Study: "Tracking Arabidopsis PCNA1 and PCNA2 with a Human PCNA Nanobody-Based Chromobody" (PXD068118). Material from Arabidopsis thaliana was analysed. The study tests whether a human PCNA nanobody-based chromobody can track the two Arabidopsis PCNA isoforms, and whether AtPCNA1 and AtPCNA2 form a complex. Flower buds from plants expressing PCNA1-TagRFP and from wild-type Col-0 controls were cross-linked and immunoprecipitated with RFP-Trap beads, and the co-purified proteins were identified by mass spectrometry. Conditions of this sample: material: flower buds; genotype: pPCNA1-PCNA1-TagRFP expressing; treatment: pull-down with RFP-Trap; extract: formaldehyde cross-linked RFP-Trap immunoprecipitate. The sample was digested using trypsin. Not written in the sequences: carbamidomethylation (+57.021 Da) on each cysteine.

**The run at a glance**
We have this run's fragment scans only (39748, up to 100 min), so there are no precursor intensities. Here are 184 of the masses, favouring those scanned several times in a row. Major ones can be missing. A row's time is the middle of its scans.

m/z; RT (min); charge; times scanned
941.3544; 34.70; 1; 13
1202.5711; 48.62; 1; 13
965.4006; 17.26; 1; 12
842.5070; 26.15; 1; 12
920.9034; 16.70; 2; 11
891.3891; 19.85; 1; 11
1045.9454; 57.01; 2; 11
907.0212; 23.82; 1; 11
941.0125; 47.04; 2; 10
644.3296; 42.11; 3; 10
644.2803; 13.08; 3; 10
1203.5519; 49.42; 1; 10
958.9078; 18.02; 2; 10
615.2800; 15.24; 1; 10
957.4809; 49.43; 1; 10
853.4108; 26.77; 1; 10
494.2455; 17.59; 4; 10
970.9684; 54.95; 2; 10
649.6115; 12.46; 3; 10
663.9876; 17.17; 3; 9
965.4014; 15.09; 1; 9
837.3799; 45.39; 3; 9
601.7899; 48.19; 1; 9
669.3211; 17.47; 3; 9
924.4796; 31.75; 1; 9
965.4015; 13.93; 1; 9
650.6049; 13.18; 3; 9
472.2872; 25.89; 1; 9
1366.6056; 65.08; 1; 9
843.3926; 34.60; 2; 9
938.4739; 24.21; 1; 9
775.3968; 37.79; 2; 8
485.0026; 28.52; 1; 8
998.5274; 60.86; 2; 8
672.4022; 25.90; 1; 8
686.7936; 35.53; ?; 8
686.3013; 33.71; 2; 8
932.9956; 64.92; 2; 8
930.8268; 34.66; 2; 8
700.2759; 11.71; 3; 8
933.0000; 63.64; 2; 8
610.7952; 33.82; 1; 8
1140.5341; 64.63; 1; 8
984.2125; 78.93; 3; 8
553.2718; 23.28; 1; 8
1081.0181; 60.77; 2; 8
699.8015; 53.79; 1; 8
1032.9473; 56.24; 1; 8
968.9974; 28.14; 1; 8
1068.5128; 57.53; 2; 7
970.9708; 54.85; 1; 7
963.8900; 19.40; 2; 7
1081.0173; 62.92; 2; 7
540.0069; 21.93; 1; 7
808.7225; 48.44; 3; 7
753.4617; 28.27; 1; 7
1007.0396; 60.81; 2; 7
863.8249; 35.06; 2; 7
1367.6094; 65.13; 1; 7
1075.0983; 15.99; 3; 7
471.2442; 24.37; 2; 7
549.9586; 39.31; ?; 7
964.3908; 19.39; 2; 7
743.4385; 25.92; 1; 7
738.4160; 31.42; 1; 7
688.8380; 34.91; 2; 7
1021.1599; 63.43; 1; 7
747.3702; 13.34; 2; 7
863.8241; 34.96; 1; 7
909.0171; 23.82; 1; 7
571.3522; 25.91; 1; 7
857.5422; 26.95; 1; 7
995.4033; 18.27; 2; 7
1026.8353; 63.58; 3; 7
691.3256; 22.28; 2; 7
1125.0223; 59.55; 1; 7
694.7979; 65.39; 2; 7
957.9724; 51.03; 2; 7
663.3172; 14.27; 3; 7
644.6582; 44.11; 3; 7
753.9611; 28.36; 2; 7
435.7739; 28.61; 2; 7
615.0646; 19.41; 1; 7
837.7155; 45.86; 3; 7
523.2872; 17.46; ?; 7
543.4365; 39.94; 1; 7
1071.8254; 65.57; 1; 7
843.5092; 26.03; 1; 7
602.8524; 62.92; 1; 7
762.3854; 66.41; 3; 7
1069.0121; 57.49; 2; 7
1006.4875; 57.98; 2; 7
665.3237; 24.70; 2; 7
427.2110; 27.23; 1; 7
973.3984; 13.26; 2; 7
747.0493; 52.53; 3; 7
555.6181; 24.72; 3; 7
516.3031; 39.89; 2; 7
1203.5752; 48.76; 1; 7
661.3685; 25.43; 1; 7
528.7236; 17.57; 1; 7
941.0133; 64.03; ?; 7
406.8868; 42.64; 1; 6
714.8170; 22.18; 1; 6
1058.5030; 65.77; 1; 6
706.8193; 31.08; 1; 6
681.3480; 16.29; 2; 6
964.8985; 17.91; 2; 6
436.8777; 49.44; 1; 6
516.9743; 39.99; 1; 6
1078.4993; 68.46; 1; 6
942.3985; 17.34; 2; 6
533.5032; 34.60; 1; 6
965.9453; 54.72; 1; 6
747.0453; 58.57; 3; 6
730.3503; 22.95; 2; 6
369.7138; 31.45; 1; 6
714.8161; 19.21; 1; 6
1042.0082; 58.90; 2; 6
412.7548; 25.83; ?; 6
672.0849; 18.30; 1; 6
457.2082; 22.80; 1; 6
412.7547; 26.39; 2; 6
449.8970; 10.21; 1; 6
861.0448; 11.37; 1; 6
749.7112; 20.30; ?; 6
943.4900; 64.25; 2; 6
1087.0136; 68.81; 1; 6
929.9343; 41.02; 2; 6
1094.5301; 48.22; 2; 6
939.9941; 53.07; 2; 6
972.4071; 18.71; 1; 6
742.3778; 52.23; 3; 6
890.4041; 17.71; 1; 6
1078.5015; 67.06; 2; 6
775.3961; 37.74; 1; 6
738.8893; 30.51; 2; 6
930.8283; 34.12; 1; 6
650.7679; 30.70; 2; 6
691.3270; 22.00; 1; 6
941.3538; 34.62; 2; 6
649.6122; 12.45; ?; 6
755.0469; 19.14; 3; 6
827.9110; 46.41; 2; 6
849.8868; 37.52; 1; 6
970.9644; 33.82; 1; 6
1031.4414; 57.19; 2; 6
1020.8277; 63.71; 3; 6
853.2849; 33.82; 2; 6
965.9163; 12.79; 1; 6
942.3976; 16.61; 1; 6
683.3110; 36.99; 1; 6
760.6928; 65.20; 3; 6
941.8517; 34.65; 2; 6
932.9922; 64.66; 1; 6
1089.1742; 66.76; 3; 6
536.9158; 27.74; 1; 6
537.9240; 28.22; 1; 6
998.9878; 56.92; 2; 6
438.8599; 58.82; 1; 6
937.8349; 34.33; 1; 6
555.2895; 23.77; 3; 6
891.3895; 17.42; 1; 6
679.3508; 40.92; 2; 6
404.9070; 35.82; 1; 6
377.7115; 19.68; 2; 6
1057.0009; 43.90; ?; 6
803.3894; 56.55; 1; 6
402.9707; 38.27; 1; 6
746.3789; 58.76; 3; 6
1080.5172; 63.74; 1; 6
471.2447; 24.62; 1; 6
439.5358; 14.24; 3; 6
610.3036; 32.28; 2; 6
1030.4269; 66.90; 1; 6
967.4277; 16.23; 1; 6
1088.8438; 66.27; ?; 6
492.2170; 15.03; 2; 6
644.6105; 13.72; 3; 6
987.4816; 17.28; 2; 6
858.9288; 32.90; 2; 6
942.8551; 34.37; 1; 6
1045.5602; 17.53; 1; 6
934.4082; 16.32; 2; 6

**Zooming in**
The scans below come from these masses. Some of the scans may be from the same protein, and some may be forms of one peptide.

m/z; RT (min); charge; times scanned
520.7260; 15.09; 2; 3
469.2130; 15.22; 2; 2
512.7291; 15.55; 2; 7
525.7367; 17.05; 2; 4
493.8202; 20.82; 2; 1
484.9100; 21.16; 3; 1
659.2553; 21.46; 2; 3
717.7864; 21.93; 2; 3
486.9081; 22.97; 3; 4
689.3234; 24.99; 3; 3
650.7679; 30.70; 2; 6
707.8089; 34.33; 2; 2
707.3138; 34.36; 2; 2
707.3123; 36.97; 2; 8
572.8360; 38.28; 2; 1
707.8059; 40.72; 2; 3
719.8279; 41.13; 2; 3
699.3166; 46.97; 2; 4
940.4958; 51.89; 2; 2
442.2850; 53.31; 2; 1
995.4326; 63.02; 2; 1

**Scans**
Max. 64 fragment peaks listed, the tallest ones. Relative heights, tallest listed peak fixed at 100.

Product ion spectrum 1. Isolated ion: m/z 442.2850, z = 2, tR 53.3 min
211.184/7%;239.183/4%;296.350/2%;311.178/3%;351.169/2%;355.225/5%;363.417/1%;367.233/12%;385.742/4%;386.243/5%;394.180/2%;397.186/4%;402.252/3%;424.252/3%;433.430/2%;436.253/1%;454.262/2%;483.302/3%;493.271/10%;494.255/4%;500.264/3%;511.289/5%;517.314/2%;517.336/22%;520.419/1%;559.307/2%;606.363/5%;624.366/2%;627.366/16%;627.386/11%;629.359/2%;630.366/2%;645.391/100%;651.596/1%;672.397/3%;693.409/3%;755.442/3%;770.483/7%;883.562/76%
Candidates, best first: unassigned

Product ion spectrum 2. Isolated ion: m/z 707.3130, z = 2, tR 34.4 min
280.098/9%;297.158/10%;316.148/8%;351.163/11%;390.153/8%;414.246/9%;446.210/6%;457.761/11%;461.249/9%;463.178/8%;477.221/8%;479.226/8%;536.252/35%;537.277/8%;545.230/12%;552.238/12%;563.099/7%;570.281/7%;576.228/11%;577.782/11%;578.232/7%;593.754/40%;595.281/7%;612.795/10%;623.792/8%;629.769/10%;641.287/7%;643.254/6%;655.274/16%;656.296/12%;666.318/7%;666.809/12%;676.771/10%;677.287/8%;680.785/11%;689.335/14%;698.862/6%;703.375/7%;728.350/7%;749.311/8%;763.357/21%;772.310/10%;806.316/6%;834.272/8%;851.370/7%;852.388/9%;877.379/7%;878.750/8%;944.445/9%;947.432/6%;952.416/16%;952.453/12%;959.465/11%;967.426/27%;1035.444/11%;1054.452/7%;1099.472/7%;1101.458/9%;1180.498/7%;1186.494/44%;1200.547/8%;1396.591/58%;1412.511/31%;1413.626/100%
Candidates, best first: {"NLSM[+15.9949]GMN[+0.9840]LGNMSK": 0.85, "something else": 0.15}
Protein: Proliferating cellular nuclear antigen 1 (PCNA, Q9M7Q7) (or a close relative)
Peak assignments:
280.098/9% = ?;297.158/10% = b3-H2O;316.148/8% = ?;351.163/11% = ?;390.153/8% = ?;414.246/9% = ?;446.210/6% = ?;457.761/11% = ?;461.249/9% = ?;463.178/8% = ?;477.221/8% = ?;479.226/8% = y4;536.252/35% = y5;537.277/8% = ?;545.230/12% = ?;552.238/12% = ?;563.099/7% = ?;570.281/7% = ?;576.228/11% = ?;577.782/11% = ?;578.232/7% = ?;593.754/40% = y11^2;595.281/7% = ?;612.795/10% = ?;623.792/8% = ?;629.769/10% = ?;641.287/7% = y12-H2O^2;643.254/6% = ?;655.274/16% = ?;656.296/12% = ?;666.318/7% = ?;666.809/12% = ?;676.771/10% = ?;677.287/8% = ?;680.785/11% = ?;689.335/14% = ?;698.862/6% = ?;703.375/7% = ?;728.350/7% = ?;749.311/8% = ?;763.357/21% = ?;772.310/10% = ?;806.316/6% = ?;834.272/8% = ?;851.370/7% = ?;852.388/9% = ?;877.379/7% = y8-H2O;878.750/8% = ?;944.445/9% = ?;947.432/6% = ?;952.416/16% = y9;952.453/12% = ?;959.465/11% = ?;967.426/27% = ?;1035.444/11% = ?;1054.452/7% = ?;1099.472/7% = y10;1101.458/9% = ?;1180.498/7% = b11;1186.494/44% = y11;1200.547/8% = ?;1396.591/58% = ?;1412.511/31% = ?;1413.626/100% = parent

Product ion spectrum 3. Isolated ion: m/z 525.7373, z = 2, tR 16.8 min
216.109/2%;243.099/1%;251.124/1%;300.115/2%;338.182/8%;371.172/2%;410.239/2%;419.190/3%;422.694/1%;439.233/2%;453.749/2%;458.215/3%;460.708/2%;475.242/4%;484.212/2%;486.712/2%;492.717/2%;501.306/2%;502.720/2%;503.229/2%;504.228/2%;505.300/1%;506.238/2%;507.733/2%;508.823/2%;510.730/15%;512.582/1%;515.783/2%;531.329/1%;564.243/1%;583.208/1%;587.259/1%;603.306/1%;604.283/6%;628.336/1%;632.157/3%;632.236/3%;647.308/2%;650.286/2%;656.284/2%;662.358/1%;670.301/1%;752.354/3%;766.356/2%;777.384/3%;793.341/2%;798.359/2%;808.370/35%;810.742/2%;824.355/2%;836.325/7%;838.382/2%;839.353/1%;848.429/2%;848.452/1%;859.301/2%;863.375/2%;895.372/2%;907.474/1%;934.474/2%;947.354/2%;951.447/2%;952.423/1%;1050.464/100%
Candidates, best first: {"[+26.0157]-SEGFEHYR": 0.80, "something else": 0.20}
Protein: Proliferating cellular nuclear antigen 1 (PCNA, Q9M7Q7) (or a close relative), if the peptide is right
Peak assignments:
216.109/2% = ?;243.099/1% = b2;251.124/1% = ?;300.115/2% = b3;338.182/8% = y2;371.172/2% = ?;410.239/2% = ?;419.190/3% = ?;422.694/1% = ?;439.233/2% = ?;453.749/2% = ?;458.215/3% = y3-NH3;460.708/2% = ?;475.242/4% = y3;484.212/2% = ?;486.712/2% = ?;492.717/2% = ?;501.306/2% = ?;502.720/2% = ?;503.229/2% = ?;504.228/2% = ?;505.300/1% = ?;506.238/2% = ?;507.733/2% = ?;508.823/2% = ?;510.730/15% = ?;512.582/1% = ?;515.783/2% = ?;531.329/1% = ?;564.243/1% = ?;583.208/1% = ?;587.259/1% = y4-NH3;603.306/1% = ?;604.283/6% = y4;628.336/1% = ?;632.157/3% = ?;632.236/3% = ?;647.308/2% = ?;650.286/2% = ?;656.284/2% = ?;662.358/1% = ?;670.301/1% = ?;752.354/3% = ?;766.356/2% = ?;777.384/3% = ?;793.341/2% = ?;798.359/2% = ?;808.370/35% = y6;810.742/2% = ?;824.355/2% = ?;836.325/7% = ?;838.382/2% = ?;839.353/1% = ?;848.429/2% = ?;848.452/1% = ?;859.301/2% = ?;863.375/2% = ?;895.372/2% = ?;907.474/1% = ?;934.474/2% = ?;947.354/2% = ?;951.447/2% = ?;952.423/1% = ?;1050.464/100% = parent

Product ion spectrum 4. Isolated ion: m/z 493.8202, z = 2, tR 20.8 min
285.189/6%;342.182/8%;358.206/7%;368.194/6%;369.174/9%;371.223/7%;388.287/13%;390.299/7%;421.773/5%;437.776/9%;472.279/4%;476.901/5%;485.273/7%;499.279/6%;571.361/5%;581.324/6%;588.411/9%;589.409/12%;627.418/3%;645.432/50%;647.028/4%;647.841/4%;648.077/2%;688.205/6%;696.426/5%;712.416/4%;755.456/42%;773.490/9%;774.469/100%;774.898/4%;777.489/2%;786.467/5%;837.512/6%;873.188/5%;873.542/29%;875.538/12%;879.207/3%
Candidates, best first: {"LVQ[+0.9840]GSLLKK": 0.98}
Protein: Proliferating cellular nuclear antigen 1 (PCNA, Q9M7Q7) (or a close relative)
Peak assignments:
285.189/6% = ?;342.182/8% = ?;358.206/7% = ?;368.194/6% = ?;369.174/9% = ?;371.223/7% = ?;388.287/13% = y3;390.299/7% = ?;421.773/5% = ?;437.776/9% = ?;472.279/4% = ?;476.901/5% = ?;485.273/7% = ?;499.279/6% = ?;571.361/5% = ?;581.324/6% = b6-H2O;588.411/9% = y5;589.409/12% = ?;627.418/3% = y6-H2O;645.432/50% = y6;647.028/4% = ?;647.841/4% = ?;648.077/2% = ?;688.205/6% = ?;696.426/5% = ?;712.416/4% = b7;755.456/42% = ?;773.490/9% = ?;774.469/100% = y7;774.898/4% = ?;777.489/2% = ?;786.467/5% = ?;837.512/6% = ?;873.188/5% = ?;873.542/29% = y8;875.538/12% = ?;879.207/3% = ?

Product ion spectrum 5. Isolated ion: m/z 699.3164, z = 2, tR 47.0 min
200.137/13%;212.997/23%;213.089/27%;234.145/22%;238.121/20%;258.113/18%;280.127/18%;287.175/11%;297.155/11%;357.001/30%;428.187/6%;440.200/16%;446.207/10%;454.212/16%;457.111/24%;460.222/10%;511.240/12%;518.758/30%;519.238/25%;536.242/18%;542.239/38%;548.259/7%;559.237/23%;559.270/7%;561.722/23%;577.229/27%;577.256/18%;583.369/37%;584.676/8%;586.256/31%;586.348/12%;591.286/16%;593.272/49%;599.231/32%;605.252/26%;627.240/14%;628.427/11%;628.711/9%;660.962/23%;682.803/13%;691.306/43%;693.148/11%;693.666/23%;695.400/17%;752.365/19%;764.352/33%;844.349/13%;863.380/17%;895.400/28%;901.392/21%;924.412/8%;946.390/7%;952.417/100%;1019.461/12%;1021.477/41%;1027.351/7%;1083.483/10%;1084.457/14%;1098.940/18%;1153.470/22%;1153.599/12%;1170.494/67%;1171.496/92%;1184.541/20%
Against scan 2, this peptide measures about 15.99 Da lighter. Shared peaks include that scan's y5 and y9. Moved by the same mass: that scan's y10 to 1083.483, y11 to 1170.494.
Candidates, best first: {"NLSMGMN[+0.9840]LGNMSK": 0.90}
Protein: Proliferating cellular nuclear antigen 1 (PCNA, Q9M7Q7) (or a close relative)
Peak assignments:
200.137/13% = a2;212.997/23% = ?;213.089/27% = ?;234.145/22% = y2;238.121/20% = ?;258.113/18% = ?;280.127/18% = ?;287.175/11% = a3;297.155/11% = b3-H2O;357.001/30% = ?;428.187/6% = ?;440.200/16% = ?;446.207/10% = b4;454.212/16% = ?;457.111/24% = ?;460.222/10% = ?;511.240/12% = ?;518.758/30% = ?;519.238/25% = ?;536.242/18% = y5;542.239/38% = y10^2;548.259/7% = ?;559.237/23% = ?;559.270/7% = ?;561.722/23% = ?;577.229/27% = y11-NH3^2;577.256/18% = ?;583.369/37% = ?;584.676/8% = ?;586.256/31% = ?;586.348/12% = ?;591.286/16% = ?;593.272/49% = ?;599.231/32% = ?;605.252/26% = ?;627.240/14% = ?;628.427/11% = ?;628.711/9% = ?;660.962/23% = ?;682.803/13% = ?;691.306/43% = ?;693.148/11% = ?;693.666/23% = ?;695.400/17% = ?;752.365/19% = ?;764.352/33% = y7;844.349/13% = ?;863.380/17% = ?;895.400/28% = y8;901.392/21% = b9-H2O;924.412/8% = ?;946.390/7% = ?;952.417/100% = y9;1019.461/12% = ?;1021.477/41% = ?;1027.351/7% = ?;1083.483/10% = y10;1084.457/14% = ?;1098.940/18% = ?;1153.470/22% = y11-NH3;1153.599/12% = ?;1170.494/67% = y11;1171.496/92% = y11+i;1184.541/20% = ?

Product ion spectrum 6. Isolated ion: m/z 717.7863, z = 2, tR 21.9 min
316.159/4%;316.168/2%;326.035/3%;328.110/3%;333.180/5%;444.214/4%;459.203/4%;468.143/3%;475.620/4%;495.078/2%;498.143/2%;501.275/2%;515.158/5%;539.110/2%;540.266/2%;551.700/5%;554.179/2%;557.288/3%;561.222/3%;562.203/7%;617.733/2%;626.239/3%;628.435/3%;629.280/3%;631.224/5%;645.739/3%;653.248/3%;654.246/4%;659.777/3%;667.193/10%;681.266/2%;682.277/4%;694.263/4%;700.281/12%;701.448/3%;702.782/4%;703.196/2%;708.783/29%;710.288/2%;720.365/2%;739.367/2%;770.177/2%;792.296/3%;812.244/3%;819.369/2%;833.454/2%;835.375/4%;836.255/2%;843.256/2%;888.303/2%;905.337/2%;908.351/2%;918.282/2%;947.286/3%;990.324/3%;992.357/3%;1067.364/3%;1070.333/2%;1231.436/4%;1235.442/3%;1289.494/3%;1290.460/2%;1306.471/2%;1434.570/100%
Candidates, best first: unassigned

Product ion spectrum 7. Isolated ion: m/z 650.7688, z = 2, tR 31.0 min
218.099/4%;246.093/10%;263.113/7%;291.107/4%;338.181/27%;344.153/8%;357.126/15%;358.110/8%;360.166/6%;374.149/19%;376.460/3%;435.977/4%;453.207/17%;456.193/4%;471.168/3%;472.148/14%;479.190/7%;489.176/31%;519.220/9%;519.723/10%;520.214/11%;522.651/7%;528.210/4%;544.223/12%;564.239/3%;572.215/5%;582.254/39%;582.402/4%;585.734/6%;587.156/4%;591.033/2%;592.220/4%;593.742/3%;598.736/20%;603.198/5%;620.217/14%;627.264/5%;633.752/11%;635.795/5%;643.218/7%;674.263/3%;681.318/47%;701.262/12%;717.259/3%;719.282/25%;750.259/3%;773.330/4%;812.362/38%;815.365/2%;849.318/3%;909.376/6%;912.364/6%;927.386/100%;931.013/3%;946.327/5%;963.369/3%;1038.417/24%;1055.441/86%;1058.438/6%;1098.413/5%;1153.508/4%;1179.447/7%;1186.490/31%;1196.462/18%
Candidates, best first: {"NMQDMVEDYR": 0.99}
Protein: Keratin, type II cytoskeletal 1 (KRT1, P04264, Homo sapiens) (or a close relative), a common contaminant
Peak assignments:
218.099/4% = a2;246.093/10% = b2;263.113/7% = ?;291.107/4% = ?;338.181/27% = y2;344.153/8% = ?;357.126/15% = b3-NH3;358.110/8% = ?;360.166/6% = ?;374.149/19% = b3;376.460/3% = ?;435.977/4% = ?;453.207/17% = y3;456.193/4% = ?;471.168/3% = b4-H2O;472.148/14% = b4-NH3;479.190/7% = ?;489.176/31% = b4;519.220/9% = y8-H2O^2;519.723/10% = y8-NH3^2;520.214/11% = ?;522.651/7% = ?;528.210/4% = ?;544.223/12% = ?;564.239/3% = y4-H2O;572.215/5% = ?;582.254/39% = y4;582.402/4% = ?;585.734/6% = ?;587.156/4% = ?;591.033/2% = ?;592.220/4% = a5;593.742/3% = y9^2;598.736/20% = ?;603.198/5% = b5-NH3;620.217/14% = b5;627.264/5% = ?;633.752/11% = ?;635.795/5% = ?;643.218/7% = ?;674.263/3% = ?;681.318/47% = y5;701.262/12% = b6-H2O;717.259/3% = ?;719.282/25% = b6;750.259/3% = ?;773.330/4% = ?;812.362/38% = y6;815.365/2% = ?;849.318/3% = ?;909.376/6% = y7-H2O;912.364/6% = ?;927.386/100% = y7;931.013/3% = ?;946.327/5% = b8-NH3;963.369/3% = b8;1038.417/24% = y8-NH3;1055.441/86% = y8;1058.438/6% = ?;1098.413/5% = ?;1153.508/4% = ?;1179.447/7% = ?;1186.490/31% = y9;1196.462/18% = ?

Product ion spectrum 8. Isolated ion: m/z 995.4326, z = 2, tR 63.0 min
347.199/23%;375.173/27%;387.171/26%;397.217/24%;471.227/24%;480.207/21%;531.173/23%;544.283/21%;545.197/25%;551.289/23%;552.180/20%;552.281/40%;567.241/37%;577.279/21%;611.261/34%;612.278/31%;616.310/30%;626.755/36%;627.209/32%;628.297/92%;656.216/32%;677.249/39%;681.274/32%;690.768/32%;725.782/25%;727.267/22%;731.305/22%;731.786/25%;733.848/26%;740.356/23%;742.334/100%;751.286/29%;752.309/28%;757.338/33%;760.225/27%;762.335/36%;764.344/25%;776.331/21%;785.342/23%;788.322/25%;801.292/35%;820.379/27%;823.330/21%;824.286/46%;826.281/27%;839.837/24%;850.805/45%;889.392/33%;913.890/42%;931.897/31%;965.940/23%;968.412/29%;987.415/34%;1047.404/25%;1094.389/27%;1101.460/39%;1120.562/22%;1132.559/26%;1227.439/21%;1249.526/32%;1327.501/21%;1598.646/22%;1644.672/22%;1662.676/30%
Candidates, best first: {"DLVNDANFDCSSTGFSLQ": 0.60, "something else": 0.40}
Protein: Proliferating cellular nuclear antigen 1 (PCNA, Q9M7Q7), if the peptide is right
Peak assignments:
347.199/23% = y3;375.173/27% = ?;387.171/26% = ?;397.217/24% = ?;471.227/24% = ?;480.207/21% = ?;531.173/23% = ?;544.283/21% = ?;545.197/25% = ?;551.289/23% = y5;552.180/20% = ?;552.281/40% = ?;567.241/37% = ?;577.279/21% = ?;611.261/34% = b6-NH3;612.278/31% = ?;616.310/30% = ?;626.755/36% = ?;627.209/32% = ?;628.297/92% = b6;656.216/32% = ?;677.249/39% = ?;681.274/32% = ?;690.768/32% = ?;725.782/25% = ?;727.267/22% = ?;731.305/22% = ?;731.786/25% = ?;733.848/26% = ?;740.356/23% = ?;742.334/100% = b7;751.286/29% = ?;752.309/28% = ?;757.338/33% = ?;760.225/27% = ?;762.335/36% = ?;764.344/25% = ?;776.331/21% = ?;785.342/23% = ?;788.322/25% = ?;801.292/35% = ?;820.379/27% = ?;823.330/21% = ?;824.286/46% = ?;826.281/27% = ?;839.837/24% = ?;850.805/45% = ?;889.392/33% = b8;913.890/42% = ?;931.897/31% = ?;965.940/23% = ?;968.412/29% = y9-H2O;987.415/34% = b9-NH3;1047.404/25% = ?;1094.389/27% = ?;1101.460/39% = y10;1120.562/22% = ?;1132.559/26% = ?;1227.439/21% = ?;1249.526/32% = ?;1327.501/21% = ?;1598.646/22% = ?;1644.672/22% = y15-H2O;1662.676/30% = y15

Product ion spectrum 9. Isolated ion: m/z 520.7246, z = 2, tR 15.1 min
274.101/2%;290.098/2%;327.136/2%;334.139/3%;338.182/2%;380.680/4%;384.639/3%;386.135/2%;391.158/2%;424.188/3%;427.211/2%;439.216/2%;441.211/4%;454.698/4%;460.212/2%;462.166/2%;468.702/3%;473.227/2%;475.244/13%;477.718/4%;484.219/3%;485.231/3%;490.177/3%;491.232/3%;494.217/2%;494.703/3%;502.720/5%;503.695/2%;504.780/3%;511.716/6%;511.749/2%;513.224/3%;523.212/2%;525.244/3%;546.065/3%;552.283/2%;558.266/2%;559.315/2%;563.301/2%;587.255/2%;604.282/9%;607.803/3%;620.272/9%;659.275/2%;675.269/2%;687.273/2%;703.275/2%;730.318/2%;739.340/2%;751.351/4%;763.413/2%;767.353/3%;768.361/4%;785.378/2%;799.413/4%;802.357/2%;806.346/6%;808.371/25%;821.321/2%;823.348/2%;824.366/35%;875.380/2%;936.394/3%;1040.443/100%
Candidates, best first: none found

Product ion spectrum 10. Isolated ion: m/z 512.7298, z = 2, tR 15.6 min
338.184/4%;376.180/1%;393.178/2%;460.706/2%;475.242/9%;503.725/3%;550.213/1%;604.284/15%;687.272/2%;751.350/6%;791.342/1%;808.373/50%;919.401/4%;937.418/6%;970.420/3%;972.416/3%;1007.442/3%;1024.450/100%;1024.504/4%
Candidates, best first: {"SEGFEHYR": 0.99}
Protein: Proliferating cellular nuclear antigen 1 (PCNA, Q9M7Q7) (or a close relative)
Peak assignments:
338.184/4% = y2;376.180/1% = y5^2;393.178/2% = ?;460.706/2% = ?;475.242/9% = y3;503.725/3% = parent-H2O^2;550.213/1% = b5;604.284/15% = y4;687.272/2% = b6;751.350/6% = y5;791.342/1% = y6-NH3;808.373/50% = y6;919.401/4% = y7-H2O;937.418/6% = y7;970.420/3% = ?;972.416/3% = ?;1007.442/3% = ?;1024.450/100% = parent;1024.504/4% = ?

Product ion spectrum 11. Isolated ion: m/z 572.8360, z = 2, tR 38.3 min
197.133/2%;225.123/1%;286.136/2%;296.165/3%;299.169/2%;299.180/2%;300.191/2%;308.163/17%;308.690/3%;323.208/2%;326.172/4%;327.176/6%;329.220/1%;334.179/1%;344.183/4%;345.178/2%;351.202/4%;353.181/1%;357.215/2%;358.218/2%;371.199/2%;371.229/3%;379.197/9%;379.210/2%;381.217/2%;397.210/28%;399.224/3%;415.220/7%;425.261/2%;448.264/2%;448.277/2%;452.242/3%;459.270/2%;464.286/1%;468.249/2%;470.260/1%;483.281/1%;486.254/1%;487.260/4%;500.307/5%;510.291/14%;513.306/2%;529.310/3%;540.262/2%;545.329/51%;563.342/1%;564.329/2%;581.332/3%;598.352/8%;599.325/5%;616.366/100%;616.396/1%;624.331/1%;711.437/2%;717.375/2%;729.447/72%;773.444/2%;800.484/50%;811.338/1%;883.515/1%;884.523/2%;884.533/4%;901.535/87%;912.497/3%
Candidates, best first: {"LETALELKAR as its M+1 isotope": 0.30, "something else": 0.70}
Protein: Tetratricopeptide repeat (TPR)-like superfamily protein (At2g47440, O22266), if the peptide is right
Peak assignments:
197.133/2% = ?;225.123/1% = b2-H2O;286.136/2% = ?;296.165/3% = ?;299.169/2% = ?;299.180/2% = ?;300.191/2% = ?;308.163/17% = ?;308.690/3% = y5^2;323.208/2% = ?;326.172/4% = b3-H2O;327.176/6% = ?;329.220/1% = ?;334.179/1% = ?;344.183/4% = b3;345.178/2% = ?;351.202/4% = ?;353.181/1% = ?;357.215/2% = y3-NH3;358.218/2% = ?;371.199/2% = ?;371.229/3% = ?;379.197/9% = ?;379.210/2% = ?;381.217/2% = ?;397.210/28% = b4-H2O;399.224/3% = ?;415.220/7% = b4;425.261/2% = ?;448.264/2% = ?;448.277/2% = ?;452.242/3% = ?;459.270/2% = ?;464.286/1% = ?;468.249/2% = ?;470.260/1% = ?;483.281/1% = ?;486.254/1% = ?;487.260/4% = ?;500.307/5% = ?;510.291/14% = b5-H2O;513.306/2% = ?;529.310/3% = ?;540.262/2% = ?;545.329/51% = ?;563.342/1% = parent-H2O^2;564.329/2% = ?;581.332/3% = ?;598.352/8% = y5-H2O;599.325/5% = ?;616.366/100% = y5;616.396/1% = ?;624.331/1% = ?;711.437/2% = y6-H2O;717.375/2% = ?;729.447/72% = y6;773.444/2% = ?;800.484/50% = y7;811.338/1% = ?;883.515/1% = y8-H2O;884.523/2% = y8-NH3;884.533/4% = ?;901.535/87% = y8;912.497/3% = ?

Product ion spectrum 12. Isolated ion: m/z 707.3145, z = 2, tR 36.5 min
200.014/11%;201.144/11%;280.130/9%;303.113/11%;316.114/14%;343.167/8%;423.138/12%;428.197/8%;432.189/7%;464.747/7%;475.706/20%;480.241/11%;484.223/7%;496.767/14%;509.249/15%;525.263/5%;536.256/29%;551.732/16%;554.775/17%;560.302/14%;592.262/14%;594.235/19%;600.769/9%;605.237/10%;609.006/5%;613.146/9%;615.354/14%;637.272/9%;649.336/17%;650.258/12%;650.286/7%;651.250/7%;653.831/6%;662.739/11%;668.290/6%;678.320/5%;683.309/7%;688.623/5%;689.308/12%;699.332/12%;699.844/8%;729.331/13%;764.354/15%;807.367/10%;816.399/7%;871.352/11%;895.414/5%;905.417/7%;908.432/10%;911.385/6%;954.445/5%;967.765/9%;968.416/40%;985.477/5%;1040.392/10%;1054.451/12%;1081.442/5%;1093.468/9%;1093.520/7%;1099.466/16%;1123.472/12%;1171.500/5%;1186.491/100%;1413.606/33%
Same precursor as scan 2, but 2 min later. A modification may sit on another residue here, which would move the fragments between the two sites. Recurring here: that scan's y5, y10 and y11.
Candidates, best first: {"NLSMGM[+15.9949]N[+0.9840]LGNMSK": 0.99}
Protein: Proliferating cellular nuclear antigen 1 (PCNA, Q9M7Q7) (or a close relative)
Peak assignments:
200.014/11% = ?;201.144/11% = ?;280.130/9% = ?;303.113/11% = internal GNM;316.114/14% = ?;343.167/8% = ?;423.138/12% = internal SMGM[+15.9949];428.197/8% = b4-H2O;432.189/7% = ?;464.747/7% = ?;475.706/20% = y9-H2O^2;480.241/11% = ?;484.223/7% = ?;496.767/14% = ?;509.249/15% = ?;525.263/5% = ?;536.256/29% = y5;551.732/16% = ?;554.775/17% = ?;560.302/14% = ?;592.262/14% = ?;594.235/19% = ?;600.769/9% = ?;605.237/10% = ?;609.006/5% = ?;613.146/9% = ?;615.354/14% = ?;637.272/9% = ?;649.336/17% = y6;650.258/12% = b6;650.286/7% = y12^2;651.250/7% = ?;653.831/6% = ?;662.739/11% = ?;668.290/6% = ?;678.320/5% = ?;683.309/7% = ?;688.623/5% = ?;689.308/12% = ?;699.332/12% = ?;699.844/8% = ?;729.331/13% = ?;764.354/15% = y7;807.367/10% = ?;816.399/7% = ?;871.352/11% = ?;895.414/5% = ?;905.417/7% = ?;908.432/10% = ?;911.385/6% = y8;954.445/5% = ?;967.765/9% = ?;968.416/40% = y9;985.477/5% = ?;1040.392/10% = ?;1054.451/12% = ?;1081.442/5% = y10-H2O;1093.468/9% = ?;1093.520/7% = ?;1099.466/16% = y10;1123.472/12% = ?;1171.500/5% = ?;1186.491/100% = y11;1413.606/33% = parent

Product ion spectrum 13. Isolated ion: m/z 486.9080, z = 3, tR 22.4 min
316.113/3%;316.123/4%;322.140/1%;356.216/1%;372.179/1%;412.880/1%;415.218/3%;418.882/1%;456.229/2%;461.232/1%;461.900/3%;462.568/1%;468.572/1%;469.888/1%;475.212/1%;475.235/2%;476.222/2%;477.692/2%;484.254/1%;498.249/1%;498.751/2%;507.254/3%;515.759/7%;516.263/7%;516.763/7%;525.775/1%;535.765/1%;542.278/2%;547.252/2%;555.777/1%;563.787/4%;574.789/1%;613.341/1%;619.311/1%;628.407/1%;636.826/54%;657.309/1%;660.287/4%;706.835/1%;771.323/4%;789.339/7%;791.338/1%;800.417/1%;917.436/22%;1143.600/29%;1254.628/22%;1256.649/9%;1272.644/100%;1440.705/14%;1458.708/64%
Candidates, best first: not identified

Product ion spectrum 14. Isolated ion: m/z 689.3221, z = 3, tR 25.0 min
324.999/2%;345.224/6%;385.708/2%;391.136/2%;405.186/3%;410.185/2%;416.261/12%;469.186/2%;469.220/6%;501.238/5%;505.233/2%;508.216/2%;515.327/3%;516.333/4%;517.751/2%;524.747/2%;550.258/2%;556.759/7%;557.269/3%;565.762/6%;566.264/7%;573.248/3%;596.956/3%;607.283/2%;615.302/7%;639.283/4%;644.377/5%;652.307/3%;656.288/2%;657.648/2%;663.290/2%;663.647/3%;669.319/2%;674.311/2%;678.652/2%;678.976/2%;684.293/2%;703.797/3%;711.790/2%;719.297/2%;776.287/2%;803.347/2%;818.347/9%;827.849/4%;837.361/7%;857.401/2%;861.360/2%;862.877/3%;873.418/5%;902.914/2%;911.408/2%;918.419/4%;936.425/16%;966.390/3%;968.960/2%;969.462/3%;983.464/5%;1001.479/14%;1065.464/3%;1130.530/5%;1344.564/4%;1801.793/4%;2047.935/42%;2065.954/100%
Candidates, best first: {"MSGDRLEFEN[+0.9840]PIEDAVSR": 0.25, "something else": 0.75}
Protein: Mitotic checkpoint protein BUB3.3 (BUB3.3, F4I241), if the peptide is right
Peak assignments:
324.999/2% = ?;345.224/6% = ?;385.708/2% = ?;391.136/2% = b4;405.186/3% = ?;410.185/2% = ?;416.261/12% = ?;469.186/2% = ?;469.220/6% = ?;501.238/5% = ?;505.233/2% = ?;508.216/2% = ?;515.327/3% = ?;516.333/4% = ?;517.751/2% = ?;524.747/2% = ?;550.258/2% = ?;556.759/7% = y10-H2O^2;557.269/3% = ?;565.762/6% = y10^2;566.264/7% = y10^2+i;573.248/3% = ?;596.956/3% = ?;607.283/2% = ?;615.302/7% = ?;639.283/4% = b11^2;644.377/5% = ?;652.307/3% = ?;656.288/2% = ?;657.648/2% = ?;663.290/2% = ?;663.647/3% = ?;669.319/2% = ?;674.311/2% = ?;678.652/2% = ?;678.976/2% = ?;684.293/2% = ?;703.797/3% = ?;711.790/2% = ?;719.297/2% = ?;776.287/2% = ?;803.347/2% = ?;818.347/9% = ?;827.849/4% = ?;837.361/7% = ?;857.401/2% = ?;861.360/2% = ?;862.877/3% = ?;873.418/5% = ?;902.914/2% = b16^2;911.408/2% = ?;918.419/4% = b8-H2O;936.425/16% = b8;966.390/3% = ?;968.960/2% = ?;969.462/3% = ?;983.464/5% = y9-H2O;1001.479/14% = y9;1065.464/3% = b9;1130.530/5% = y10;1344.564/4% = ?;1801.793/4% = ?;2047.935/42% = ?;2065.954/100% = parent

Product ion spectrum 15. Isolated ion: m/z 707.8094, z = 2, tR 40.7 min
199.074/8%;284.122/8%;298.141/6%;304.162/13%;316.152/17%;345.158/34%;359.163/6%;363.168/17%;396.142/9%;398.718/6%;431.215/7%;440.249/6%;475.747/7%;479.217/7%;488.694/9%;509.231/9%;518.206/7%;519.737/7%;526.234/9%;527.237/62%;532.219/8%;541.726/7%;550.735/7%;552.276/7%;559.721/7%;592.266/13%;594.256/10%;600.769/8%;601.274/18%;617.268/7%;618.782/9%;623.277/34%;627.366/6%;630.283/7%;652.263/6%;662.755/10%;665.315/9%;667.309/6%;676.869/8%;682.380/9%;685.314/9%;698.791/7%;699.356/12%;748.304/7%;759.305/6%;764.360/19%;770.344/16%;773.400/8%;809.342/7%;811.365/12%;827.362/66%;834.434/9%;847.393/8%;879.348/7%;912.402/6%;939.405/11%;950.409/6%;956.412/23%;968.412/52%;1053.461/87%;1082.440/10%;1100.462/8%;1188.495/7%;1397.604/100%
Candidates, best first: {"N[+0.9840]LSMGM[+15.9949]N[+0.9840]LGNMSK": 0.40, "N[+0.9840]LSMGM[+15.9949]NLGN[+0.9840]MSK": 0.15, "something else": 0.45}
Protein: Proliferating cellular nuclear antigen 1 (PCNA, Q9M7Q7) (or a close relative), if the peptide is right
Peak assignments under the best match:
199.074/8% = ?;284.122/8% = ?;298.141/6% = b3-H2O;304.162/13% = ?;316.152/17% = b3;345.158/34% = ?;359.163/6% = ?;363.168/17% = ?;396.142/9% = ?;398.718/6% = ?;431.215/7% = ?;440.249/6% = ?;475.747/7% = ?;479.217/7% = ?;488.694/9% = ?;509.231/9% = ?;518.206/7% = ?;519.737/7% = ?;526.234/9% = ?;527.237/62% = ?;532.219/8% = ?;541.726/7% = y10-NH3^2;550.735/7% = ?;552.276/7% = ?;559.721/7% = ?;592.266/13% = ?;594.256/10% = ?;600.769/8% = ?;601.274/18% = ?;617.268/7% = ?;618.782/9% = ?;623.277/34% = ?;627.366/6% = ?;630.283/7% = ?;652.263/6% = ?;662.755/10% = ?;665.315/9% = ?;667.309/6% = ?;676.869/8% = ?;682.380/9% = ?;685.314/9% = ?;698.791/7% = parent-H2O^2;699.356/12% = ?;748.304/7% = ?;759.305/6% = ?;764.360/19% = y7;770.344/16% = ?;773.400/8% = ?;809.342/7% = ?;811.365/12% = ?;827.362/66% = ?;834.434/9% = ?;847.393/8% = y8-CH4SO;879.348/7% = b8;912.402/6% = ?;939.405/11% = ?;950.409/6% = y9-H2O;956.412/23% = ?;968.412/52% = y9;1053.461/87% = ?;1082.440/10% = y10-NH3;1100.462/8% = ?;1188.495/7% = ?;1397.604/100% = ?

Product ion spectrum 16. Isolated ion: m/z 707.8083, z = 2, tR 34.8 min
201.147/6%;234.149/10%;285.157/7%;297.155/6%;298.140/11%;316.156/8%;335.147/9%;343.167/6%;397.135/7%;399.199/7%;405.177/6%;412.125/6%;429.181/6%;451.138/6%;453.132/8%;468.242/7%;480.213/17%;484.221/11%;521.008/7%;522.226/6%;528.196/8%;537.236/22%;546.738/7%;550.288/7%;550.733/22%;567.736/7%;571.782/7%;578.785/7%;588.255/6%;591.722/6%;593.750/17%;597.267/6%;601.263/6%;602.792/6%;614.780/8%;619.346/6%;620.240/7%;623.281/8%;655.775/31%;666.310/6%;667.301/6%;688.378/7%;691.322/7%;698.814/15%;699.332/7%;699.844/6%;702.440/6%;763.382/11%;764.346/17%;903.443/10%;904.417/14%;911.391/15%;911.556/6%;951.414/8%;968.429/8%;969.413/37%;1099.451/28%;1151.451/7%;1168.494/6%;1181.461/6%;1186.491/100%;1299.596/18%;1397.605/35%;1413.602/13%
Candidates, best first: {"NLSMGM[+15.9949]NLGN[+0.9840]MSK as its M+1 isotope": 0.50, "N[+0.9840]LSMGM[+15.9949]NLGN[+0.9840]MSK": 0.35}
Protein: Proliferating cellular nuclear antigen 1 (PCNA, Q9M7Q7) (or a close relative)
Peak assignments under the best match:
201.147/6% = ?;234.149/10% = y2;285.157/7% = internal NLG;297.155/6% = b3-H2O;298.140/11% = b3-NH3;316.156/8% = ?;335.147/9% = ?;343.167/6% = ?;397.135/7% = ?;399.199/7% = ?;405.177/6% = ?;412.125/6% = ?;429.181/6% = b4-NH3;451.138/6% = ?;453.132/8% = ?;468.242/7% = ?;480.213/17% = y4;484.221/11% = ?;521.008/7% = ?;522.226/6% = ?;528.196/8% = ?;537.236/22% = y5;546.738/7% = ?;550.288/7% = ?;550.733/22% = ?;567.736/7% = ?;571.782/7% = ?;578.785/7% = ?;588.255/6% = ?;591.722/6% = ?;593.750/17% = y11^2;597.267/6% = ?;601.263/6% = ?;602.792/6% = ?;614.780/8% = ?;619.346/6% = ?;620.240/7% = ?;623.281/8% = ?;655.775/31% = ?;666.310/6% = ?;667.301/6% = ?;688.378/7% = ?;691.322/7% = ?;698.814/15% = ?;699.332/7% = ?;699.844/6% = ?;702.440/6% = ?;763.382/11% = ?;764.346/17% = y7;903.443/10% = ?;904.417/14% = y9-CH4SO;911.391/15% = y8;911.556/6% = ?;951.414/8% = ?;968.429/8% = y9;969.413/37% = ?;1099.451/28% = y10;1151.451/7% = ?;1168.494/6% = y11-H2O;1181.461/6% = ?;1186.491/100% = y11;1299.596/18% = y12;1397.605/35% = ?;1413.602/13% = ?

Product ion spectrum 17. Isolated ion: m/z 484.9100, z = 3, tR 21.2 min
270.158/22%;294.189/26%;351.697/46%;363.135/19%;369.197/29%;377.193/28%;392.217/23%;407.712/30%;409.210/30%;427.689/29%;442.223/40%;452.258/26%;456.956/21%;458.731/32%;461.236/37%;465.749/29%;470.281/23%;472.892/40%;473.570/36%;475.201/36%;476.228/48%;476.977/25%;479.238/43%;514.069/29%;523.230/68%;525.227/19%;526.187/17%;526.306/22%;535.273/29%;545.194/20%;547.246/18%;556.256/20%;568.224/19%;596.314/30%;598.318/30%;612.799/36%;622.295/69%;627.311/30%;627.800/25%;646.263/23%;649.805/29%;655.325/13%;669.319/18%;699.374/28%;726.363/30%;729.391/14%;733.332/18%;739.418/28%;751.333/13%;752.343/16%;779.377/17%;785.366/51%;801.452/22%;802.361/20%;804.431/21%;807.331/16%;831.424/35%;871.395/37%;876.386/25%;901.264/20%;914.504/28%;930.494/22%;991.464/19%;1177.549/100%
Candidates, best first: {"FKPLSEEVM[+15.9949]SNR": 0.90}
Protein: Replication factor C subunit 4 (RFC4, Q93ZX1)
Peak assignments:
270.158/22% = ?;294.189/26% = ?;351.697/46% = b6^2;363.135/19% = ?;369.197/29% = ?;377.193/28% = ?;392.217/23% = ?;407.712/30% = ?;409.210/30% = ?;427.689/29% = ?;442.223/40% = ?;452.258/26% = ?;456.956/21% = ?;458.731/32% = ?;461.236/37% = ?;465.749/29% = b8^2;470.281/23% = ?;472.892/40% = ?;473.570/36% = ?;475.201/36% = y8-H2O^2;476.228/48% = ?;476.977/25% = ?;479.238/43% = parent-NH3^3;514.069/29% = ?;523.230/68% = y4;525.227/19% = ?;526.187/17% = ?;526.306/22% = ?;535.273/29% = ?;545.194/20% = ?;547.246/18% = ?;556.256/20% = ?;568.224/19% = ?;596.314/30% = ?;598.318/30% = ?;612.799/36% = ?;622.295/69% = y5;627.311/30% = ?;627.800/25% = ?;646.263/23% = ?;649.805/29% = ?;655.325/13% = internal PLSEEV;669.319/18% = ?;699.374/28% = ?;726.363/30% = ?;729.391/14% = ?;733.332/18% = y6-H2O;739.418/28% = ?;751.333/13% = y6;752.343/16% = ?;779.377/17% = ?;785.366/51% = ?;801.452/22% = ?;802.361/20% = ?;804.431/21% = ?;807.331/16% = ?;831.424/35% = b7;871.395/37% = ?;876.386/25% = ?;901.264/20% = ?;914.504/28% = ?;930.494/22% = b8;991.464/19% = ?;1177.549/100% = y10

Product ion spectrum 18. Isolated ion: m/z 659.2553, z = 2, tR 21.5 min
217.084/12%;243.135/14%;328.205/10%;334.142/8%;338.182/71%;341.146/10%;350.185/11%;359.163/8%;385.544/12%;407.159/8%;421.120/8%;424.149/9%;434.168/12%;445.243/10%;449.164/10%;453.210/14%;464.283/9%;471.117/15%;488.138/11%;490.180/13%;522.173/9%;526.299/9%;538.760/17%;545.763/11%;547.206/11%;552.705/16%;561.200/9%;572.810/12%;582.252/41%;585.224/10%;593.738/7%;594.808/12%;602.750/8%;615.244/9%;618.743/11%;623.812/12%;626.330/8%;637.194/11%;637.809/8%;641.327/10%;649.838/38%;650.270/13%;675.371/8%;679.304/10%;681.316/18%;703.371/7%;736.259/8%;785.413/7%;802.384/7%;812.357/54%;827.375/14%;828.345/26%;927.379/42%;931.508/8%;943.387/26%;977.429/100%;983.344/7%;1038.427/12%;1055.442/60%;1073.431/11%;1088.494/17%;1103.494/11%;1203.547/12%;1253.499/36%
Against scan 7, this peptide measures about 16.97 Da heavier. Recurring here: scan 7's y2, y3, y4, y5, y6, y7 and y8. Moved by the same mass: scan 7's b5 to 637.194, b6 to 736.259.
Candidates, best first: {"N[+0.9840]M[+15.9949]QDMVEDYR": 0.99}
Protein: Keratin, type II cytoskeletal 1 (KRT1, P04264, Homo sapiens) (or a close relative), a common contaminant
Peak assignments:
217.084/12% = ?;243.135/14% = ?;328.205/10% = ?;334.142/8% = ?;338.182/71% = y2;341.146/10% = ?;350.185/11% = ?;359.163/8% = ?;385.544/12% = ?;407.159/8% = ?;421.120/8% = ?;424.149/9% = ?;434.168/12% = ?;445.243/10% = ?;449.164/10% = ?;453.210/14% = y3;464.283/9% = ?;471.117/15% = ?;488.138/11% = b4-H2O;490.180/13% = ?;522.173/9% = ?;526.299/9% = ?;538.760/17% = ?;545.763/11% = ?;547.206/11% = ?;552.705/16% = ?;561.200/9% = ?;572.810/12% = ?;582.252/41% = y4;585.224/10% = ?;593.738/7% = ?;594.808/12% = ?;602.750/8% = ?;615.244/9% = ?;618.743/11% = ?;623.812/12% = ?;626.330/8% = ?;637.194/11% = b5;637.809/8% = ?;641.327/10% = ?;649.838/38% = ?;650.270/13% = ?;675.371/8% = ?;679.304/10% = ?;681.316/18% = y5;703.371/7% = ?;736.259/8% = b6;785.413/7% = ?;802.384/7% = ?;812.357/54% = y6;827.375/14% = ?;828.345/26% = ?;927.379/42% = y7;931.508/8% = ?;943.387/26% = ?;977.429/100% = ?;983.344/7% = ?;1038.427/12% = y8-NH3;1055.442/60% = y8;1073.431/11% = ?;1088.494/17% = ?;1103.494/11% = ?;1203.547/12% = ?;1253.499/36% = ?

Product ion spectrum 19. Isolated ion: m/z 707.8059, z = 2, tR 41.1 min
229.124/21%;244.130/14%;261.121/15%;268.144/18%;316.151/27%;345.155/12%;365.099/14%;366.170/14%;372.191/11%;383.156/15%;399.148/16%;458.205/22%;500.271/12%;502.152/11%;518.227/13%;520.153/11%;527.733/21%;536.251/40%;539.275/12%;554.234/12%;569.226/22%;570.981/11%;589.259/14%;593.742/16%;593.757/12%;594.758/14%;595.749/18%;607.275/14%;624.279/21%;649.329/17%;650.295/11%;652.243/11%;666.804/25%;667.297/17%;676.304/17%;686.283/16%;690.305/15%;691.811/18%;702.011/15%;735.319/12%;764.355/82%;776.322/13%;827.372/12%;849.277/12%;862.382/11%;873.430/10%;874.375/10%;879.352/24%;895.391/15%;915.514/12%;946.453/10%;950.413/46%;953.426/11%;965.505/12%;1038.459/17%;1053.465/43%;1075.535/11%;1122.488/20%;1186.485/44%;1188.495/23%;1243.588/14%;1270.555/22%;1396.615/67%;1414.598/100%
Against scan 12, the neutral mass is about 0.98 Da heavier. The peaks in common include scan 12's y5, y6, y7, y11 and y12^2.
Candidates, best first: {"N[+0.9840]LSM[+15.9949]GMN[+0.9840]LGNMSK": 0.90}
Protein: Proliferating cellular nuclear antigen 1 (PCNA, Q9M7Q7) (or a close relative)
Peak assignments:
229.124/21% = ?;244.130/14% = ?;261.121/15% = ?;268.144/18% = ?;316.151/27% = b3;345.155/12% = ?;365.099/14% = ?;366.170/14% = ?;372.191/11% = ?;383.156/15% = ?;399.148/16% = ?;458.205/22% = ?;500.271/12% = ?;502.152/11% = ?;518.227/13% = y5-H2O;520.153/11% = ?;527.733/21% = ?;536.251/40% = y5;539.275/12% = ?;554.234/12% = ?;569.226/22% = ?;570.981/11% = ?;589.259/14% = ?;593.742/16% = y11^2;593.757/12% = ?;594.758/14% = ?;595.749/18% = ?;607.275/14% = ?;624.279/21% = ?;649.329/17% = y6;650.295/11% = y12^2;652.243/11% = ?;666.804/25% = ?;667.297/17% = ?;676.304/17% = ?;686.283/16% = ?;690.305/15% = ?;691.811/18% = ?;702.011/15% = ?;735.319/12% = ?;764.355/82% = y7;776.322/13% = ?;827.372/12% = ?;849.277/12% = ?;862.382/11% = ?;873.430/10% = ?;874.375/10% = ?;879.352/24% = b8;895.391/15% = y8;915.514/12% = ?;946.453/10% = ?;950.413/46% = ?;953.426/11% = ?;965.505/12% = ?;1038.459/17% = ?;1053.465/43% = ?;1075.535/11% = ?;1122.488/20% = y11-CH4SO;1186.485/44% = y11;1188.495/23% = ?;1243.588/14% = ?;1270.555/22% = ?;1396.615/67% = ?;1414.598/100% = parent

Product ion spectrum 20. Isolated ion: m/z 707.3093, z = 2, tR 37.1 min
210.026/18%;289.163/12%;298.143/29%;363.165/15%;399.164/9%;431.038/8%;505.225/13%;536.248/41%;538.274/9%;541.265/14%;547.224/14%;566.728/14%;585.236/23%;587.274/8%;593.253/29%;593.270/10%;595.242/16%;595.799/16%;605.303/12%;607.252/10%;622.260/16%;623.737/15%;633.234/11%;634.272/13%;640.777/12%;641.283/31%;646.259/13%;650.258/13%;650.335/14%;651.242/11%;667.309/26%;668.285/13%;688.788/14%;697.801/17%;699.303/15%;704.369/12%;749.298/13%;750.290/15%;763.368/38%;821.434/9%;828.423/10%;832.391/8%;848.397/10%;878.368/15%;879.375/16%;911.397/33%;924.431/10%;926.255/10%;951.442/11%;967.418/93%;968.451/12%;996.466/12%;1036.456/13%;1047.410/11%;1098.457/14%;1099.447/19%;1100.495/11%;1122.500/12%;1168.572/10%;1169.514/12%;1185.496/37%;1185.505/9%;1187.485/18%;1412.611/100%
Against scan 19, this peptide measures about 0.99 Da lighter. Shared peaks include scan 19's y5. Moved by the same mass, divided by the ion's charge: scan 19's b8 to 878.368, y7 to 763.368, y11 to 1185.505, y11^2 to 593.253.
Candidates, best first: {"N[+0.9840]LSMGM[+15.9949]NLGNMSK": 0.65, "N[+0.9840]LSM[+15.9949]GMNLGNMSK": 0.05, "something else": 0.30}
Protein: Proliferating cellular nuclear antigen 1 (PCNA, Q9M7Q7) (or a close relative), if the peptide is right
Peak assignments under the best match:
210.026/18% = ?;289.163/12% = ?;298.143/29% = b3-H2O;363.165/15% = ?;399.164/9% = ?;431.038/8% = ?;505.225/13% = ?;536.248/41% = y5;538.274/9% = ?;541.265/14% = ?;547.224/14% = ?;566.728/14% = ?;585.236/23% = ?;587.274/8% = ?;593.253/29% = y11^2;593.270/10% = ?;595.242/16% = ?;595.799/16% = ?;605.303/12% = ?;607.252/10% = ?;622.260/16% = ?;623.737/15% = ?;633.234/11% = b6-H2O;634.272/13% = ?;640.777/12% = y12-H2O^2;641.283/31% = y12-NH3^2;646.259/13% = ?;650.258/13% = ?;650.335/14% = ?;651.242/11% = b6;667.309/26% = ?;668.285/13% = ?;688.788/14% = ?;697.801/17% = ?;699.303/15% = ?;704.369/12% = ?;749.298/13% = ?;750.290/15% = ?;763.368/38% = y7;821.434/9% = ?;828.423/10% = ?;832.391/8% = ?;848.397/10% = ?;878.368/15% = b8;879.375/16% = b8+i;911.397/33% = ?;924.431/10% = ?;926.255/10% = ?;951.442/11% = ?;967.418/93% = y9;968.451/12% = ?;996.466/12% = ?;1036.456/13% = ?;1047.410/11% = ?;1098.457/14% = y10;1099.447/19% = ?;1100.495/11% = ?;1122.500/12% = ?;1168.572/10% = ?;1169.514/12% = ?;1185.496/37% = ?;1185.505/9% = y11;1187.485/18% = ?;1412.611/100% = ?

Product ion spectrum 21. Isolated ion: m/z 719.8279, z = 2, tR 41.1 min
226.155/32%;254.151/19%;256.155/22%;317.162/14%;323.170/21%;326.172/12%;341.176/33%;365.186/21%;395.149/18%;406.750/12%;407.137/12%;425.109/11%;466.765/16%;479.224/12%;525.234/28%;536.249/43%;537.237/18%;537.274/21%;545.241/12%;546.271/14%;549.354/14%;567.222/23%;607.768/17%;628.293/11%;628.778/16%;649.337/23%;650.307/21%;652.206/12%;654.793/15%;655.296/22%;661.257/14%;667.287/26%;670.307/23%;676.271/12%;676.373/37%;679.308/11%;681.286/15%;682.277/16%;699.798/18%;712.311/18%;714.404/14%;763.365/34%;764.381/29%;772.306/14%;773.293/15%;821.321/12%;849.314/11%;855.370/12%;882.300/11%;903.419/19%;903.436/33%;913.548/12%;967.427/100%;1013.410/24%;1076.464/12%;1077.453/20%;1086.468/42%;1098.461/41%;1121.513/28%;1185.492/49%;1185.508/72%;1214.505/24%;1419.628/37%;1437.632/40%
Candidates, best first: {"[+26.0157]-NLSMGM[+15.9949]NLGNMSK": 0.85, "something else": 0.15}
Protein: Proliferating cellular nuclear antigen 1 (PCNA, Q9M7Q7) (or a close relative)
Peak assignments:
226.155/32% = a2;254.151/19% = b2;256.155/22% = ?;317.162/14% = ?;323.170/21% = b3-H2O;326.172/12% = ?;341.176/33% = b3;365.186/21% = y3;395.149/18% = ?;406.750/12% = ?;407.137/12% = ?;425.109/11% = ?;466.765/16% = ?;479.224/12% = y4;525.234/28% = ?;536.249/43% = y5;537.237/18% = ?;537.274/21% = ?;545.241/12% = ?;546.271/14% = ?;549.354/14% = ?;567.222/23% = ?;607.768/17% = ?;628.293/11% = ?;628.778/16% = ?;649.337/23% = y6;650.307/21% = ?;652.206/12% = ?;654.793/15% = ?;655.296/22% = ?;661.257/14% = ?;667.287/26% = ?;670.307/23% = ?;676.271/12% = b6;676.373/37% = ?;679.308/11% = ?;681.286/15% = ?;682.277/16% = ?;699.798/18% = ?;712.311/18% = ?;714.404/14% = ?;763.365/34% = y7;764.381/29% = ?;772.306/14% = b7-H2O;773.293/15% = b7-NH3;821.321/12% = ?;849.314/11% = ?;855.370/12% = ?;882.300/11% = ?;903.419/19% = b8;903.436/33% = y9-CH4SO;913.548/12% = ?;967.427/100% = y9;1013.410/24% = ?;1076.464/12% = ?;1077.453/20% = ?;1086.468/42% = ?;1098.461/41% = y10;1121.513/28% = ?;1185.492/49% = ?;1185.508/72% = y11;1214.505/24% = ?;1419.628/37% = ?;1437.632/40% = ?

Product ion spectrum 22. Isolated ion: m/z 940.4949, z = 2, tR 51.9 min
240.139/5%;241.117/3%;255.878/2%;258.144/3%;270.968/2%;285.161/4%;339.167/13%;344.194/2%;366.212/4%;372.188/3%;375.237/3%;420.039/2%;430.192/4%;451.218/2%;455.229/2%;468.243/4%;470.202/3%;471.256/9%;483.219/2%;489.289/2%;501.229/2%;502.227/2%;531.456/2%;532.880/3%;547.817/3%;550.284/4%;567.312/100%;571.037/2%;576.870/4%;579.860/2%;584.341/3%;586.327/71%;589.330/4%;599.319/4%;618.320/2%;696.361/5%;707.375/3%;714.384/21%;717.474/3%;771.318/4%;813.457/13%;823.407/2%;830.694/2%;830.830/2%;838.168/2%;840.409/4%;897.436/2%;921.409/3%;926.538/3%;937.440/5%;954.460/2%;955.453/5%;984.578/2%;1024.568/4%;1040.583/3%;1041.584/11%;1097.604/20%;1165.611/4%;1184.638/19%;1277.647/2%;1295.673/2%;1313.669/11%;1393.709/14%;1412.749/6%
Candidates, best first: unknown

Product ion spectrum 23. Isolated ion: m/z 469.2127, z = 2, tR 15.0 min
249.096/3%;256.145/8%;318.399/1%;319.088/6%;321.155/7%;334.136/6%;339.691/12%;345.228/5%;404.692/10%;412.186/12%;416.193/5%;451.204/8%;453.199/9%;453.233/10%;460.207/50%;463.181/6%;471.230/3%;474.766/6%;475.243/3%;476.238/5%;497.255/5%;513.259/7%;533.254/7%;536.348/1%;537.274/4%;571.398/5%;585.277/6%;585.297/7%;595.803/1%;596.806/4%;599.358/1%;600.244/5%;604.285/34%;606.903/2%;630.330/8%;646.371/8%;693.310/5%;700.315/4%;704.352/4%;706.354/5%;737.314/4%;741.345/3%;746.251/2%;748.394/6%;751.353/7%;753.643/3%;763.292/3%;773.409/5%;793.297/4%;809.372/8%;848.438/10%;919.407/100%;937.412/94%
Against scan 10, this peptide measures about 87.03 Da lighter. The peaks in common include scan 10's y3, y4 and y5. Moved by the same mass: scan 10's b5 to 463.181 (b4 here), b6 to 600.244 (b5 here).
Candidates, best first: {"EGFEHYR": 0.99}
Protein: Proliferating cellular nuclear antigen 1 (PCNA, Q9M7Q7) (or a close relative)
Peak assignments:
249.096/3% = ?;256.145/8% = ?;318.399/1% = ?;319.088/6% = ?;321.155/7% = y2-NH3;334.136/6% = b3;339.691/12% = ?;345.228/5% = ?;404.692/10% = y6^2;412.186/12% = ?;416.193/5% = ?;451.204/8% = ?;453.199/9% = ?;453.233/10% = ?;460.207/50% = parent-H2O^2;463.181/6% = b4;471.230/3% = ?;474.766/6% = ?;475.243/3% = y3;476.238/5% = ?;497.255/5% = ?;513.259/7% = ?;533.254/7% = ?;536.348/1% = ?;537.274/4% = ?;571.398/5% = ?;585.277/6% = ?;585.297/7% = ?;595.803/1% = ?;596.806/4% = ?;599.358/1% = ?;600.244/5% = b5;604.285/34% = y4;606.903/2% = ?;630.330/8% = ?;646.371/8% = ?;693.310/5% = ?;700.315/4% = ?;704.352/4% = ?;706.354/5% = ?;737.314/4% = ?;741.345/3% = ?;746.251/2% = ?;748.394/6% = ?;751.353/7% = y5;753.643/3% = ?;763.292/3% = b6;773.409/5% = ?;793.297/4% = ?;809.372/8% = ?;848.438/10% = ?;919.407/100% = ?;937.412/94% = parent

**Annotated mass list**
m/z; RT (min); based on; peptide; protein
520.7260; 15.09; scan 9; unknown; -
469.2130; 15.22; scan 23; EGFEHYR; PCNA (or a close relative)
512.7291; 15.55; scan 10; SEGFEHYR; PCNA (or a close relative)
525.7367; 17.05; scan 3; [+26.0157]-SEGFEHYR (uncertain); PCNA (or a close relative), if the peptide is right
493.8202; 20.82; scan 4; LVQ[+0.9840]GSLLKK; PCNA (or a close relative)
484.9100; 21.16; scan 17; FKPLSEEVM[+15.9949]SNR; RFC4
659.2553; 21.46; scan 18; N[+0.9840]M[+15.9949]QDMVEDYR; KRT1 of Homo sapiens (or a close relative), a contaminant
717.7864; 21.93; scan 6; unknown; -
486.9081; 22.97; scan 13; unknown; -
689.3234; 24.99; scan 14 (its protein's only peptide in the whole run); MSGDRLEFEN[+0.9840]PIEDAVSR (only a guess); BUB3.3, if the peptide is right (rests on one peptide)
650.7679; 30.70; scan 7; NMQDMVEDYR; KRT1 of Homo sapiens (or a close relative), a contaminant
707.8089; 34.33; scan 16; NLSMGM[+15.9949]NLGN[+0.9840]MSK as its M+1 isotope (uncertain); PCNA (or a close relative)
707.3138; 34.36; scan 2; NLSM[+15.9949]GMN[+0.9840]LGNMSK; PCNA (or a close relative)
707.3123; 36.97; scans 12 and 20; NLSMGM[+15.9949]N[+0.9840]LGNMSK; PCNA (or a close relative)
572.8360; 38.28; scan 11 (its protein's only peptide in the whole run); LETALELKAR as its M+1 isotope (only a guess); Tetratricopeptide repeat (TPR)-like superfamily protein (O22266), if the peptide is right (rests on one peptide)
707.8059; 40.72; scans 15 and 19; N[+0.9840]LSM[+15.9949]GMN[+0.9840]LGNMSK; PCNA (or a close relative)
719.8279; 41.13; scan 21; [+26.0157]-NLSMGM[+15.9949]NLGNMSK; PCNA (or a close relative)
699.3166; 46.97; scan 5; NLSMGMN[+0.9840]LGNMSK; PCNA (or a close relative)
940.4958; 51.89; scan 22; unknown; -
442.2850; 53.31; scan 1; unknown; -
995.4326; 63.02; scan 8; DLVNDANFDCSSTGFSLQ (uncertain); PCNA, if the peptide is right

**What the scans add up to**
- Scans 2, 4, 5, 10, 12, 16, 19, 21 and 23: 4 peptides of Proliferating cellular nuclear antigen 1 (PCNA, Q9M7Q7). These scans cover residues 6-14, 54-61 and 65-77 of its 263 residues. Each could also come from a close relative. Scans 3, 8, 15 and 20 may belong here too.